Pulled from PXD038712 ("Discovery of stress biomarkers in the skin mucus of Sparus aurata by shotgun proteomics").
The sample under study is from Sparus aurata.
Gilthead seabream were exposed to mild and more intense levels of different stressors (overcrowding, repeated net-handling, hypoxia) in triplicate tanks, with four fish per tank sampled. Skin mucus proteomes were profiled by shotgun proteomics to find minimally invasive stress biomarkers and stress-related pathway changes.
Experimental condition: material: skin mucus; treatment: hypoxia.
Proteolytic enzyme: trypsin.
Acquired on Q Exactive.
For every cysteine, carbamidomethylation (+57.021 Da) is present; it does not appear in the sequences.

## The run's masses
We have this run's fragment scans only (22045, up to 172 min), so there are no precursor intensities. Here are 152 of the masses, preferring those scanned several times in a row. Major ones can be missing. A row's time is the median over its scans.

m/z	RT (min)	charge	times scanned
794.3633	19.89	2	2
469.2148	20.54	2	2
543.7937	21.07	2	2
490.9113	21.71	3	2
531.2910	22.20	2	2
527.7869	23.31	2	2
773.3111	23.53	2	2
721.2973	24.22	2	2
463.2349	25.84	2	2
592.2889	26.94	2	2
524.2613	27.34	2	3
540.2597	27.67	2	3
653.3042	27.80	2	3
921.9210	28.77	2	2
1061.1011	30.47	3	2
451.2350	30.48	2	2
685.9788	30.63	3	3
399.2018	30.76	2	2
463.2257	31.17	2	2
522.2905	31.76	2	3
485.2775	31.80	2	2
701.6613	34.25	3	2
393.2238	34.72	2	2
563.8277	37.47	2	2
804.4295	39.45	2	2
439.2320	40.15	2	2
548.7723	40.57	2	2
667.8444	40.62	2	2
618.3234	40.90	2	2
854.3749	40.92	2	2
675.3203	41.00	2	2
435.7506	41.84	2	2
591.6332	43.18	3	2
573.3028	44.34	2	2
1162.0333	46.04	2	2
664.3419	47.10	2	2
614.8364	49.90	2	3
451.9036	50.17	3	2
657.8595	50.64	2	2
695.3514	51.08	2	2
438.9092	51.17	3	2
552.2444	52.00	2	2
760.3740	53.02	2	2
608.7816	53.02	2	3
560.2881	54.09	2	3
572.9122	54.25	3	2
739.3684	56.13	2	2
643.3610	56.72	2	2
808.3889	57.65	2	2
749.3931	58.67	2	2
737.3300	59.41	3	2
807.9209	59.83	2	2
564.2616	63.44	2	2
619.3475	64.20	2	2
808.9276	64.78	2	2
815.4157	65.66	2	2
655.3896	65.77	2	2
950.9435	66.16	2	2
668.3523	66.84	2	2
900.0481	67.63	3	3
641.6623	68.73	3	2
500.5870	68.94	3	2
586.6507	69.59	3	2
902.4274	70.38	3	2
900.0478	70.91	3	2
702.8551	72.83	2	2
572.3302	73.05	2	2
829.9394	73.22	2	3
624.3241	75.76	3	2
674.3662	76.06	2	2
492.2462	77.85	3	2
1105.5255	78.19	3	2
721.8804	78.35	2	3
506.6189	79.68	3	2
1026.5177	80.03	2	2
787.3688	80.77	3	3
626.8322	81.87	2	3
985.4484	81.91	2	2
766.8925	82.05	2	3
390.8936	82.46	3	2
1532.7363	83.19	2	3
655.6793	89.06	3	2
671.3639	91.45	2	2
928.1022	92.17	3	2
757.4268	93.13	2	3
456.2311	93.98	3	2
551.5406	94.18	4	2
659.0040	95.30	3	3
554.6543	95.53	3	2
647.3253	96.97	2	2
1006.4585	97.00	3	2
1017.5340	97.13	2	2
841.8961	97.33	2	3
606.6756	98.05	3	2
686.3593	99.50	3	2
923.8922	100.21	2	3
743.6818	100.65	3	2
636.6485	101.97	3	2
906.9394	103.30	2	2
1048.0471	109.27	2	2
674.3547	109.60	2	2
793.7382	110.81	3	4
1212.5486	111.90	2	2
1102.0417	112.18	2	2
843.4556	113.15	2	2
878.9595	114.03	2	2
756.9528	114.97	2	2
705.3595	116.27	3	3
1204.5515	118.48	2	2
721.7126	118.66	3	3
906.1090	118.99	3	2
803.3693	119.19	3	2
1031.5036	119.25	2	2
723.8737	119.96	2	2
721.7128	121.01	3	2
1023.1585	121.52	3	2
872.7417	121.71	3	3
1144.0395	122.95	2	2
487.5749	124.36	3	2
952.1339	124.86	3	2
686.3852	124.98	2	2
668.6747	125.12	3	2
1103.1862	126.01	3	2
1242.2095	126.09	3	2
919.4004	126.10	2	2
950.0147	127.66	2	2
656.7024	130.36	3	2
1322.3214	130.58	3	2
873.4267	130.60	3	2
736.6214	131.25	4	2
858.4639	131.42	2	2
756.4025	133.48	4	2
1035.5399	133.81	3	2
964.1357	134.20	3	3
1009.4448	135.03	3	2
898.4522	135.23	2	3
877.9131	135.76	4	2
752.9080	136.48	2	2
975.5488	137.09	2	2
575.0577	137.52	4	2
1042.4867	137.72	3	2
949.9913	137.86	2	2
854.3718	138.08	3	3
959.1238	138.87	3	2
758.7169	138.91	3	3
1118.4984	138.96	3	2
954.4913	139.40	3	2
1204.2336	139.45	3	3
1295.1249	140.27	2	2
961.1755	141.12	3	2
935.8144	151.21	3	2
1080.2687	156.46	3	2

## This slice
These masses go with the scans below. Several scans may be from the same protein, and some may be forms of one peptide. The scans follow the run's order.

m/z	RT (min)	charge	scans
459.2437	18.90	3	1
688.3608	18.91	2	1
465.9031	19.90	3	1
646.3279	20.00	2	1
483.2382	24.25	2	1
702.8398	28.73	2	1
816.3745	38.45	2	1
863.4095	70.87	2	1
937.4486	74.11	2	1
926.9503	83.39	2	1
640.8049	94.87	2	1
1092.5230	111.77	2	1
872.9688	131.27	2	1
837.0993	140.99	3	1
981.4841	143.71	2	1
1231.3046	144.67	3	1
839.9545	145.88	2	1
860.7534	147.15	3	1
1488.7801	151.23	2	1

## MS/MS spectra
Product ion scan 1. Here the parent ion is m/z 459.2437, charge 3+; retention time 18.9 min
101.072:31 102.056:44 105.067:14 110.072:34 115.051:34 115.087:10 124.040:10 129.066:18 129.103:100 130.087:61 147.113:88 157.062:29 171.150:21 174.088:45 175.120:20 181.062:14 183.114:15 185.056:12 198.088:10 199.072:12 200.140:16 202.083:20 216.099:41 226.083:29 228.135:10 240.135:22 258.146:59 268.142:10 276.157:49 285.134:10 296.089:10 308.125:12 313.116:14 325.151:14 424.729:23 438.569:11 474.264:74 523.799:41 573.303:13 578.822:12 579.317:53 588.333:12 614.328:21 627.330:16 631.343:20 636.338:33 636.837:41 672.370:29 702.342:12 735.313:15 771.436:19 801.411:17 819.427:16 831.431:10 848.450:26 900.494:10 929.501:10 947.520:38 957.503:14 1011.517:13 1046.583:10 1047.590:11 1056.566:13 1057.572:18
Putative peptide: NSQVVVRTSEEK
Posterior probability: 99%
From: Complement C1q-like protein 4 (LOC115589657, A0A671VTN4)
Ion assignments: 101.072 (imm(Q)), 102.056 (imm(E)), 129.103 (y1-H2O), 130.087 (y1-NH3), 147.113 (y1), 174.088 (a2), 185.056 (b2-NH3), 198.088 (internal SQ-H2O), 200.140 (internal QV-CO), 202.083 (b2), 216.099 (internal SQ), 228.135 (internal QV), 258.146 (y2-H2O), 276.157 (y2), 313.116 (b3-NH3), 424.729 (y7++), 474.264 (y8++), 523.799 (y9++), 578.822 (y10-H2O++), 579.317 (y10-NH3++), 631.343 (y11++), 831.431 (y7-NH3), 848.450 (y7), 929.501 (y8-H2O), 947.520 (y8), 1046.583 (y9), 1047.590 (y9 13C)

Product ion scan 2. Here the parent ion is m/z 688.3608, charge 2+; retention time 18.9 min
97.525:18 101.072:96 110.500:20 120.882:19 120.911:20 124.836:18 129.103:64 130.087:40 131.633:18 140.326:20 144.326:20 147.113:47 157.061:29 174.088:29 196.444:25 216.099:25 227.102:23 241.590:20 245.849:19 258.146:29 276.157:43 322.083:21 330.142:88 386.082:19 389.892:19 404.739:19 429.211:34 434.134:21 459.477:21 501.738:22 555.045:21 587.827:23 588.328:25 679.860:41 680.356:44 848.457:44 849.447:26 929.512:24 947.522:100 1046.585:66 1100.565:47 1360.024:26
The same neutral mass as scan 1, in a different charge state and at about the same time. Recurring here: scan 1's y1, y2, y7, y8 and y9.
Putative peptide: NSQVVVRTSEEK
Posterior probability: 99%
From: Complement C1q-like protein 4 (LOC115589657, A0A671VTN4)
Ion assignments: 101.072 (imm(Q)), 129.103 (y1-H2O), 130.087 (y1-NH3), 147.113 (y1), 174.088 (a2), 216.099 (internal SQ), 258.146 (y2-H2O), 276.157 (y2), 330.142 (b3), 429.211 (b4), 587.827 (y10++), 588.328 (y10++ 13C), 679.860 (parent-NH3++), 680.356 (parent-NH3++ 13C), 848.457 (y7), 929.512 (y8-H2O), 947.522 (y8), 1046.585 (y9), 1100.565 (b10)

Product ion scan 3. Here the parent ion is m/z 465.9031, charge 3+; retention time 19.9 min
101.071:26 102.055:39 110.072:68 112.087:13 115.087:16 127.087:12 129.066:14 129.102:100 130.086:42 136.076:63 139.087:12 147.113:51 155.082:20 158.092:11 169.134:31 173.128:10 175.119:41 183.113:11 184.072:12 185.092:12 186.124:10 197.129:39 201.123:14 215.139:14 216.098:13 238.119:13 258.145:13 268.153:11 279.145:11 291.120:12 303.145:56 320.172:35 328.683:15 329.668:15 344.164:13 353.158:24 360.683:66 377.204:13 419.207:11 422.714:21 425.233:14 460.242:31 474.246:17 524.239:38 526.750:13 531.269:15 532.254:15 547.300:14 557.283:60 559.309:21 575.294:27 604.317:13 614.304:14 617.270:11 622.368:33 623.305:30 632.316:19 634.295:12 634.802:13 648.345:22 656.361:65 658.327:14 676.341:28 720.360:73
Putative peptide: YRPGTTPVM[Oxidation]TEK
Posterior probability: 99%
From: Proteasome subunit beta (LOC115579010, A0A671XE49)
Ion assignments: 102.055 (imm(E)), 112.087 (imm(R-NH3)), 129.102 (y1-H2O), 130.086 (y1-NH3), 136.076 (imm(Y)), 147.113 (y1), 258.145 (y2-H2O), 279.145 (b5-H2O++), 303.145 (b2-NH3), 320.172 (b2), 328.683 (y6-CH4SO++), 329.668 (b6-H2O++), 344.164 (internal PVM[Oxidation]), 360.683 (y6++), 377.204 (y3), 460.242 (y4-CH4SO), 474.246 (b4), 524.239 (y4), 547.300 (a5), 557.283 (b5-H2O), 559.309 (y5-CH4SO), 575.294 (b5), 623.305 (y5), 648.345 (a6), 656.361 (y6-CH4SO), 658.327 (b6-H2O), 676.341 (b6), 720.360 (y6)

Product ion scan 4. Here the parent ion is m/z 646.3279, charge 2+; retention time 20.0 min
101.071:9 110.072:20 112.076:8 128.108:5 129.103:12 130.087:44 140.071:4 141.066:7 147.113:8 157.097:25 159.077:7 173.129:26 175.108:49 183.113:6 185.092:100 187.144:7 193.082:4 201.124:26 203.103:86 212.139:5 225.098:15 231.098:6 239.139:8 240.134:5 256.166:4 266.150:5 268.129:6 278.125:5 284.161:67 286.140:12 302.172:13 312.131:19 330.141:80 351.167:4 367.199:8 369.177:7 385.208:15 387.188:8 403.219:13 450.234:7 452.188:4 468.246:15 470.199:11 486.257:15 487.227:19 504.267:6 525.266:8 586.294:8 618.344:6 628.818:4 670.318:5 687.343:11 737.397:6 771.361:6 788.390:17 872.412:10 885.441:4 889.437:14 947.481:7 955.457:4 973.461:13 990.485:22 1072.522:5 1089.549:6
Putative peptide: TTVTTTTVR[Deamidated]HSS
Posterior probability: 90%
From: Keratin 15 (krt94, A0A671TYG4) (or a close relative)
Ion assignments: 110.072 (imm(H)), 173.129 (internal TV-CO), 175.108 (a2), 183.113 (internal TV-H2O), 185.092 (b2-H2O), 193.082 (y2), 201.124 (internal TV), 203.103 (b2), 225.098 (internal HS), 284.161 (b3-H2O), 302.172 (b3), 312.131 (y3-H2O), 330.141 (y3), 385.208 (b4-H2O), 403.219 (b4), 470.199 (y4-NH3), 486.257 (b5-H2O), 487.227 (y4), 504.267 (b5), 586.294 (y5), 670.318 (y6-NH3), 687.343 (y6), 771.361 (y7-NH3), 788.390 (y7), 872.412 (y8-NH3), 889.437 (y8), 973.461 (y9-NH3), 990.485 (y9), 1072.522 (y10-NH3), 1089.549 (y10)

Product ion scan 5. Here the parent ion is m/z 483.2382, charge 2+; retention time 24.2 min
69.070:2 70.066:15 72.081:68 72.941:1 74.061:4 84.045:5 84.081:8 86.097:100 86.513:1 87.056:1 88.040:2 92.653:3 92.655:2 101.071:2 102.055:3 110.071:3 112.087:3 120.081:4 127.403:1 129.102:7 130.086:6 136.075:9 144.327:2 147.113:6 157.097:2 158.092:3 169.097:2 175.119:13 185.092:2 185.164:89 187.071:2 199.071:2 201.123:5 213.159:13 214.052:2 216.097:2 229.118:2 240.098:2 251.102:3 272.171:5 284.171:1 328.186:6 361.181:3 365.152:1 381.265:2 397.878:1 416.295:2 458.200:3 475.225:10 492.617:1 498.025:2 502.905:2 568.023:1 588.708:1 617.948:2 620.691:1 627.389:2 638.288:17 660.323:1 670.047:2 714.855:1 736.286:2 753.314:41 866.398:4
Putative peptide: VIDYNGER
Posterior probability: 99%
From: Protein disulfide-isomerase (P4HB, A0A671TLY7)
Ion assignments: 72.081 (imm(V)), 84.045 (imm(E-H2O)), 86.097 (imm(L/I)), 87.056 (imm(N)), 88.040 (imm(D)), 102.055 (imm(E)), 112.087 (imm(R-NH3)), 136.075 (imm(Y)), 158.092 (y1-NH3), 175.119 (y1), 185.164 (a2), 187.071 (internal GE), 201.123 (internal ID-CO), 213.159 (b2), 229.118 (internal ID), 328.186 (b3), 361.181 (y3), 458.200 (y4-NH3), 475.225 (y4), 638.288 (y5), 736.286 (y6-NH3), 753.314 (y6), 866.398 (y7)

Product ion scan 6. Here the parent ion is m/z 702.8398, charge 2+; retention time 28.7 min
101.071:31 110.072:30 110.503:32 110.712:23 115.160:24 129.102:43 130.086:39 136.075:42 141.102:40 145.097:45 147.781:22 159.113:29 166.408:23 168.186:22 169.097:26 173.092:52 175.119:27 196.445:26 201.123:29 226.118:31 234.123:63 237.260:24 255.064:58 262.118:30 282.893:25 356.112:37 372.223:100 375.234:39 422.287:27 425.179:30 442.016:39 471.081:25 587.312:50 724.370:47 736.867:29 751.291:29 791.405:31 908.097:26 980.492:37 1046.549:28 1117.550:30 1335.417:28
Putative peptide: NFYQQHPDVTR
Posterior probability: 99%
From: RNA helicase (DDX5, A0A671TY49)
Ion assignments: 101.071 (imm(Q)), 110.072 (imm(H)), 136.075 (imm(Y)), 175.119 (y1), 234.123 (a2), 262.118 (b2), 375.234 (y3), 425.179 (b3), 587.312 (y5), 724.370 (y6), 980.492 (y8)

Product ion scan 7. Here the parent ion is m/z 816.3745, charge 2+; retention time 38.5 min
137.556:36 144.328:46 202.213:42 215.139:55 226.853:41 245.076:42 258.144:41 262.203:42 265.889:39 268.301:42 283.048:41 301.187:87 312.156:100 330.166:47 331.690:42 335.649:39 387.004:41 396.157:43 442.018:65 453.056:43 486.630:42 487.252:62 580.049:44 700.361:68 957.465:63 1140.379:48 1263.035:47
Putative peptide: DTLTDEQEGGVGEGPK
Posterior probability: 90%
From: Cleavage and polyadenylation specificity factor subunit 1 (CPSF1, A0A671UN50)
Ion assignments: 301.187 (y3), 312.156 (b3-H2O), 330.166 (b3), 487.252 (y5), 700.361 (y8), 957.465 (y10)

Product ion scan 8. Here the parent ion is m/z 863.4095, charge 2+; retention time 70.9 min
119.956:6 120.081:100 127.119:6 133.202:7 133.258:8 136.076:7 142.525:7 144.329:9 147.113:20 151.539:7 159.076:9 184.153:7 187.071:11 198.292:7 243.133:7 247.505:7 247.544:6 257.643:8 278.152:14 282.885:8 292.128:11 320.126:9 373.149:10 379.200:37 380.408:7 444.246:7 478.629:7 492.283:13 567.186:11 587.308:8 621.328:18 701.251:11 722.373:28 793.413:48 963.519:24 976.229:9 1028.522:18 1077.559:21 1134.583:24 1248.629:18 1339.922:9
Putative peptide: ADFGSNGNVAATEITMK
Posterior probability: 99%
From: Plakophilin 1b (PKP1, A0A671YUV4)
Ion assignments: 120.081 (imm(F)), 147.113 (y1), 159.076 (a2), 187.071 (b2), 243.133 (internal EI), 278.152 (y2), 292.128 (internal FGS), 320.126 (internal DFG), 373.149 (b4-H2O), 379.200 (y3), 492.283 (y4), 621.328 (y5), 722.373 (y6), 793.413 (y7), 963.519 (y9), 1077.559 (y10), 1134.583 (y11), 1248.629 (y12)

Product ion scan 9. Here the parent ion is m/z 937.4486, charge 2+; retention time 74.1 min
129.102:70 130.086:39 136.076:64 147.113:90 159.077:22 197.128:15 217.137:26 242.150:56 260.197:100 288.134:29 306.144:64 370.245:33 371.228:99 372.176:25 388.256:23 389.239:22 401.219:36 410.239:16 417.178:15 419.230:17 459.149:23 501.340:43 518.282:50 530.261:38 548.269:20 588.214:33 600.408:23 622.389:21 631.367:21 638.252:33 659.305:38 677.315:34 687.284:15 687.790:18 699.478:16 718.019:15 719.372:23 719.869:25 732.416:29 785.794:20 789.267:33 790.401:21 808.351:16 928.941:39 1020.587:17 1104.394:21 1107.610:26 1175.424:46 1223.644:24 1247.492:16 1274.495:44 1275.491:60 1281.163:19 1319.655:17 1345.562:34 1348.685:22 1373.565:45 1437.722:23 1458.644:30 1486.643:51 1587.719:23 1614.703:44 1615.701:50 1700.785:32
Putative peptide: no confident match

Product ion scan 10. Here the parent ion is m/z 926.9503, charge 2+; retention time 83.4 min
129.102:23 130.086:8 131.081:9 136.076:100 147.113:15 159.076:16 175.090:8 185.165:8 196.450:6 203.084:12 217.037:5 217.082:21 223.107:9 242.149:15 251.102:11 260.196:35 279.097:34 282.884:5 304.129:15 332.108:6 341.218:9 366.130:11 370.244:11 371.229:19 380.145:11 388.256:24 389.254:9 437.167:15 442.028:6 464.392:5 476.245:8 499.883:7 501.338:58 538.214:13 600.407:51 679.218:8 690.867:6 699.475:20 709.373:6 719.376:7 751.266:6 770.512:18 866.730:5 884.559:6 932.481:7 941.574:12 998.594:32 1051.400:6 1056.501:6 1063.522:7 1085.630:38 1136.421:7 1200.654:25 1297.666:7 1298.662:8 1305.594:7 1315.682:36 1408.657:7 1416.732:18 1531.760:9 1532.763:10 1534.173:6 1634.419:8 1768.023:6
Putative peptide: ASYDTN[Deamidated]DSGGNAVVLQLK
Posterior probability: 99%
From: Complement C1q-like protein 4 (LOC115589657, A0A671VTN4)
Ion assignments: 129.102 (y1-H2O), 130.086 (y1-NH3), 131.081 (a2), 136.076 (imm(Y)), 147.113 (y1), 159.076 (b2), 217.082 (internal DT), 223.107 (internal SY-CO), 242.149 (internal LQ), 251.102 (internal SY), 260.196 (y2), 279.097 (internal YD), 304.129 (b3-H2O), 332.108 (internal DTN[Deamidated]), 341.218 (internal VLQ), 366.130 (internal SYD), 370.244 (y3-H2O), 371.229 (y3-NH3), 380.145 (internal YDT), 388.256 (y3), 437.167 (b4), 501.338 (y4), 538.214 (b5), 600.407 (y5), 699.475 (y6), 770.512 (y7), 884.559 (y8), 941.574 (y9), 998.594 (y10), 1085.630 (y11), 1136.421 (b12-H2O), 1200.654 (y12), 1297.666 (y13-H2O), 1298.662 (y13-NH3), 1315.682 (y13), 1416.732 (y14), 1531.760 (y15), 1532.763 (y15 13C)

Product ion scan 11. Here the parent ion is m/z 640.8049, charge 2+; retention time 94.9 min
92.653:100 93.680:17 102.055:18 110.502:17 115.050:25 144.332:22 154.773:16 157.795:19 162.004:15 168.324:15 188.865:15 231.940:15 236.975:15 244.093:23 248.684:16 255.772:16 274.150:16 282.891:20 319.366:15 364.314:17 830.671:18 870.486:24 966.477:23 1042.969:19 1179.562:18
Putative peptide: GGEADSLDEFLK
Posterior probability: 90%
From: RAD21 cohesin complex component a (RAD21, A0A671X6B4)
Ion assignments: 102.055 (imm(E)), 115.050 (b2), 244.093 (b3), 966.477 (y8)

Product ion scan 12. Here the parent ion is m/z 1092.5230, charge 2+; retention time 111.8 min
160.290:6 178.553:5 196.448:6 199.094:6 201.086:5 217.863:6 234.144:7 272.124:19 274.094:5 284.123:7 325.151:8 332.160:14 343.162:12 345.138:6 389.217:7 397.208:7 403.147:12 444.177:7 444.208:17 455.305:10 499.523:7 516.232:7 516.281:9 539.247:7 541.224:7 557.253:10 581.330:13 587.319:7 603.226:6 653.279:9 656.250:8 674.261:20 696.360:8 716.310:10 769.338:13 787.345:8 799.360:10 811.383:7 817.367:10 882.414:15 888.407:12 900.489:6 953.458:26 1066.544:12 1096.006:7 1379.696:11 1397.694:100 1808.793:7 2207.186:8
Putative peptide: AAEATDDIPYAIAADDAIYSK
Posterior probability: 99%
From: Protein disulfide-isomerase (P4HB, A0A671TLY7)
Ion assignments: 201.086 (internal AE), 234.144 (y2), 272.124 (b3), 325.151 (b4-H2O), 332.160 (internal PYA), 343.162 (b4), 397.208 (y3), 403.147 (internal ATDD), 444.208 (b5), 516.281 (internal PYAIA), 541.224 (b6-H2O), 581.330 (y5), 587.319 (internal PYAIAA), 656.250 (b7-H2O), 674.261 (b7), 696.360 (y6), 769.338 (b8-H2O), 787.345 (b8), 811.383 (y7), 882.414 (y8), 953.458 (y9), 1066.544 (y10), 1379.696 (y13-H2O), 1397.694 (y13)

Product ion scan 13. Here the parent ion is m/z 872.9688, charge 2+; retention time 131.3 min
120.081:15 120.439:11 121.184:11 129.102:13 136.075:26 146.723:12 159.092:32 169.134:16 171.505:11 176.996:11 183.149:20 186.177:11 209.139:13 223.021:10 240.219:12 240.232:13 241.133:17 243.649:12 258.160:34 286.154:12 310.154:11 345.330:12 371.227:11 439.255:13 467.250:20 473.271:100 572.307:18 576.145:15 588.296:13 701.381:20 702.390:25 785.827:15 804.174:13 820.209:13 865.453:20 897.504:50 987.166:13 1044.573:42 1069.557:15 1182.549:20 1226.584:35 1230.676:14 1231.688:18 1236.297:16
Putative peptide: WVSAASVFPVLDPATGK
Posterior probability: 90%
From: Succinate-semialdehyde dehydrogenase (ALDH5A1, A0A671WHH4)
Ion assignments: 120.081 (imm(F)), 129.102 (y1-H2O), 159.092 (imm(W)), 258.160 (a2), 286.154 (b2), 473.271 (y5), 588.296 (y6), 701.381 (y7), 897.504 (y9), 1044.573 (y10), 1230.676 (y12), 1231.688 (y12 13C)
Likely also present: RGFEVLYMTEPIDEYCVQQLK [z=3] - 702.390 (b6), 865.453 (b7), 1182.549 (y9), 1226.584 (b10)

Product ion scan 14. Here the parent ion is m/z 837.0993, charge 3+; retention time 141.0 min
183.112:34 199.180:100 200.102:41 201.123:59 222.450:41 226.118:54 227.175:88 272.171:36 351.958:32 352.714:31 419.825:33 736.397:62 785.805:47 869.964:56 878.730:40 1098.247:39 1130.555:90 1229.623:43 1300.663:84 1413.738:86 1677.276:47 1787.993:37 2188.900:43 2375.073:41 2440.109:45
Putative peptide: LLEVSDDPQVIAVAAHDIGEYVR
Posterior probability: 90%
From: V-type proton ATPase subunit H (ATP6V1H, A0A671V989)
Ion assignments: 199.180 (a2), 226.118 (internal PQ), 227.175 (b2), 736.397 (y6), 1130.555 (y10), 1229.623 (y11), 1300.663 (y12), 1413.738 (y13)

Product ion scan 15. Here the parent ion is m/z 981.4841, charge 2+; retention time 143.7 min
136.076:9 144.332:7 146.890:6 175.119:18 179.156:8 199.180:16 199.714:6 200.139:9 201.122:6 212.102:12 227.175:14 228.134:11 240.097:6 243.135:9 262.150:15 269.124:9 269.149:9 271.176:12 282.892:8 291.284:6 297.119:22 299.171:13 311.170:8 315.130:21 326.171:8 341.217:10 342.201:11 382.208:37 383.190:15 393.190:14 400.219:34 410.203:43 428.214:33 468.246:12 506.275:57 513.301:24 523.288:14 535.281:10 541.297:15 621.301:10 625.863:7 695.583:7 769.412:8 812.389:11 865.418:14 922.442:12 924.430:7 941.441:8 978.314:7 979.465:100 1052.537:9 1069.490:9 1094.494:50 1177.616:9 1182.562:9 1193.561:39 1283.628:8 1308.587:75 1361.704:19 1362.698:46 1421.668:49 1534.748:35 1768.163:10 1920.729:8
Putative peptide: EAGGILLDVDGGPFDLMSR
Posterior probability: 99%
From: Inositol-1-monophosphatase (LOC115570187, A0A671WGG2)
Ion assignments: 175.119 (y1), 199.180 (internal IL-CO), 212.102 (internal GGP), 227.175 (internal IL), 228.134 (internal GGI), 240.097 (b3-H2O), 262.150 (y2), 297.119 (b4-H2O), 299.171 (internal AGGI), 315.130 (b4), 341.217 (internal GGIL), 342.201 (internal LLD), 393.190 (y3), 400.219 (a5), 410.203 (b5-H2O), 428.214 (b5), 506.275 (y4), 513.301 (a6), 523.288 (b6-H2O), 541.297 (b6), 621.301 (y5), 769.412 (b8), 865.418 (y7), 922.442 (y8), 979.465 (y9), 1094.494 (y10), 1193.561 (y11), 1308.587 (y12), 1421.668 (y13), 1534.748 (y14)

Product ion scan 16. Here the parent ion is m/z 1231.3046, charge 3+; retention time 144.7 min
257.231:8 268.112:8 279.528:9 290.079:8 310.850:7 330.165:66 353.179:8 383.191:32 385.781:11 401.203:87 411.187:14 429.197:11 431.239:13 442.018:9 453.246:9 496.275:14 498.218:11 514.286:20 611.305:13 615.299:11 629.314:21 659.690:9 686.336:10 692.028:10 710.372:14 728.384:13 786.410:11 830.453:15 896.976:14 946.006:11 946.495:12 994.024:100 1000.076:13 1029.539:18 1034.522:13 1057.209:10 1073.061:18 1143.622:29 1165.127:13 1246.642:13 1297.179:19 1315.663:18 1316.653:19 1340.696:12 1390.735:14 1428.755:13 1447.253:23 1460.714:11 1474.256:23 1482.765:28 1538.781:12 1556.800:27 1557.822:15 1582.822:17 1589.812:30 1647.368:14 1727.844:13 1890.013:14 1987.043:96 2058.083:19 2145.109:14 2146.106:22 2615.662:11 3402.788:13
Putative peptide: SLEAIDVANSVTYALSAPPHVQIGDILMRPVEQAS
Posterior probability: 99%
From: Dehydrogenase/reductase SDR family member 11 (LOC115595683, A0A671TDC0)
Ion assignments: 330.165 (b3), 383.191 (b4-H2O), 401.203 (b4), 429.197 (internal EAID), 431.239 (internal PPHV), 496.275 (b5-H2O), 514.286 (b5), 611.305 (b6-H2O), 629.314 (b6), 710.372 (b7-H2O), 728.384 (b7), 786.410 (y7), 896.976 (y16++), 994.024 (y18++), 1029.539 (y19++), 1073.061 (y20++), 1143.622 (y10), 1165.127 (y22++), 1246.642 (y23++), 1297.179 (y24++), 1315.663 (y12), 1428.755 (y13), 1447.253 (y27++), 1474.256 (y28-NH3++), 1482.765 (y28++), 1538.781 (y14-H2O), 1556.800 (y14), 1589.812 (y30++), 1890.013 (y17), 1987.043 (y18), 2058.083 (y19), 2145.109 (y20), 2146.106 (y20 13C)

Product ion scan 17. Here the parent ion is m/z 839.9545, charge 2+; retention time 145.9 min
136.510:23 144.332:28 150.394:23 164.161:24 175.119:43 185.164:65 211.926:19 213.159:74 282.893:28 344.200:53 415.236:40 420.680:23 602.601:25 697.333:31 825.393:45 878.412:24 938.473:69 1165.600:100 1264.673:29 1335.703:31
Putative peptide: VIMAVNILQDMLYR
Posterior probability: 99%
From: Proteasome subunit beta (LOC115579010, A0A671XE49)
Ion assignments: 175.119 (y1), 185.164 (a2), 213.159 (b2), 344.200 (b3), 415.236 (b4), 697.333 (y5), 825.393 (y6), 938.473 (y7), 1165.600 (y9), 1264.673 (y10), 1335.703 (y11)

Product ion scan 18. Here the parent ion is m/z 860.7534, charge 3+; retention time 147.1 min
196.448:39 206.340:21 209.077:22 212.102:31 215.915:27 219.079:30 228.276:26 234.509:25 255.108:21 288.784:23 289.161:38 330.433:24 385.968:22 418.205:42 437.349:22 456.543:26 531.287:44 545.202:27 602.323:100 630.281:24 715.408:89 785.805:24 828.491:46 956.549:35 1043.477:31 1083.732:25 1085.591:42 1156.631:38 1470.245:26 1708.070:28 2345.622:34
Putative peptide: PNMSDLGQSLYAM[Oxidation]AEQLIALENR
Posterior probability: 99%
From: Complement C1q-like protein 4 (LOC115589657, A0A671VTN4)
Ion assignments: 212.102 (b2), 219.079 (internal MS), 289.161 (y2), 418.205 (y3), 531.287 (y4), 545.202 (b5), 602.323 (y5), 715.408 (y6), 828.491 (y7), 956.549 (y8), 1043.477 (b10), 1085.591 (y9), 1156.631 (y10)

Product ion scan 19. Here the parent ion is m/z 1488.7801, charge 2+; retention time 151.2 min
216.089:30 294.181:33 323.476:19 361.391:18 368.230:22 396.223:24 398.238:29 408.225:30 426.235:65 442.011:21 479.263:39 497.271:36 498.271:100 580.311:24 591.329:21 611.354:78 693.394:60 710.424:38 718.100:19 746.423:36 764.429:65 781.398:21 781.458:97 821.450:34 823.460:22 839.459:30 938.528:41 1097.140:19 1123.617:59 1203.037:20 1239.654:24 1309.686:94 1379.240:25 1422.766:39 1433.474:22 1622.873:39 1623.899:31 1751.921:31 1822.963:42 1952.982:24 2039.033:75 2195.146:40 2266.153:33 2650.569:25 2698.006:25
Putative peptide: TGPAVATLAGVSEAESLIADNEVAVIGFFK
Posterior probability: 99%
From: Protein disulfide-isomerase (P4HB, A0A671TLY7)
Ion assignments: 294.181 (y2), 398.238 (a5), 408.225 (b5-H2O), 426.235 (b5), 479.263 (b6-H2O), 497.271 (b6), 498.271 (y4), 580.311 (b7-H2O), 611.354 (y5), 693.394 (b8-H2O), 710.424 (y6), 764.429 (b9-H2O), 781.458 (y7), 821.450 (b10-H2O), 839.459 (b10), 938.528 (b11), 1123.617 (y10), 1309.686 (y12), 1422.766 (y13), 1622.873 (y15), 1751.921 (y16), 1822.963 (y17), 2039.033 (y19), 2195.146 (y21), 2266.153 (y22)

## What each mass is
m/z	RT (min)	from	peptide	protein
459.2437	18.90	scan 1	NSQVVVRTSEEK	Complement C1q-like protein 4 (A0A671VTN4)
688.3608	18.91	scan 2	NSQVVVRTSEEK	Complement C1q-like protein 4 (A0A671VTN4)
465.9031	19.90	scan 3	YRPGTTPVM[Oxidation]TEK	Proteasome subunit beta (A0A671XE49)
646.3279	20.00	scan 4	TTVTTTTVR[Deamidated]HSS	krt94 (or a close relative)
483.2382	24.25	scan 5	VIDYNGER	P4HB
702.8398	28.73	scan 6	NFYQQHPDVTR	DDX5
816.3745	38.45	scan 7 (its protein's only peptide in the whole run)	DTLTDEQEGGVGEGPK	CPSF1 (rests on one peptide)
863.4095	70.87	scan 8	ADFGSNGNVAATEITMK	PKP1
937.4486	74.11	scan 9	not assigned	-
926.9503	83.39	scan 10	ASYDTN[Deamidated]DSGGNAVVLQLK	Complement C1q-like protein 4 (A0A671VTN4)
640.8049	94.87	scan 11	GGEADSLDEFLK	RAD21
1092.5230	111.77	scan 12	AAEATDDIPYAIAADDAIYSK	P4HB
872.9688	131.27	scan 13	WVSAASVFPVLDPATGK	ALDH5A1
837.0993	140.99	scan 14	LLEVSDDPQVIAVAAHDIGEYVR	ATP6V1H
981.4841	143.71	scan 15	EAGGILLDVDGGPFDLMSR	Inositol-1-monophosphatase (A0A671WGG2)
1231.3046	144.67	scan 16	SLEAIDVANSVTYALSAPPHVQIGDILMRPVEQAS	Dehydrogenase/reductase SDR family member 11 (A0A671TDC0)
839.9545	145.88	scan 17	VIMAVNILQDMLYR	Proteasome subunit beta (A0A671XE49)
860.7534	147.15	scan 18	PNMSDLGQSLYAM[Oxidation]AEQLIALENR	Complement C1q-like protein 4 (A0A671VTN4)
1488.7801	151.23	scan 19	TGPAVATLAGVSEAESLIADNEVAVIGFFK	P4HB

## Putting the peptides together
- Scans 1, 2, 10 and 18: 3 peptides of Complement C1q-like protein 4 (LOC115589657, A0A671VTN4). These scans cover residues 6-28 and 108-137 of its 175 residues.
- Scans 3 and 17: 2 peptides of Proteasome subunit beta (LOC115579010, A0A671XE49). These scans cover residues 117-130 and 245-256 of its 275 residues.
- Scans 5, 12 and 19: 3 peptides of Protein disulfide-isomerase (P4HB, A0A671TLY7). These scans cover residues 131-160, 173-193 and 452-459 of its 513 residues.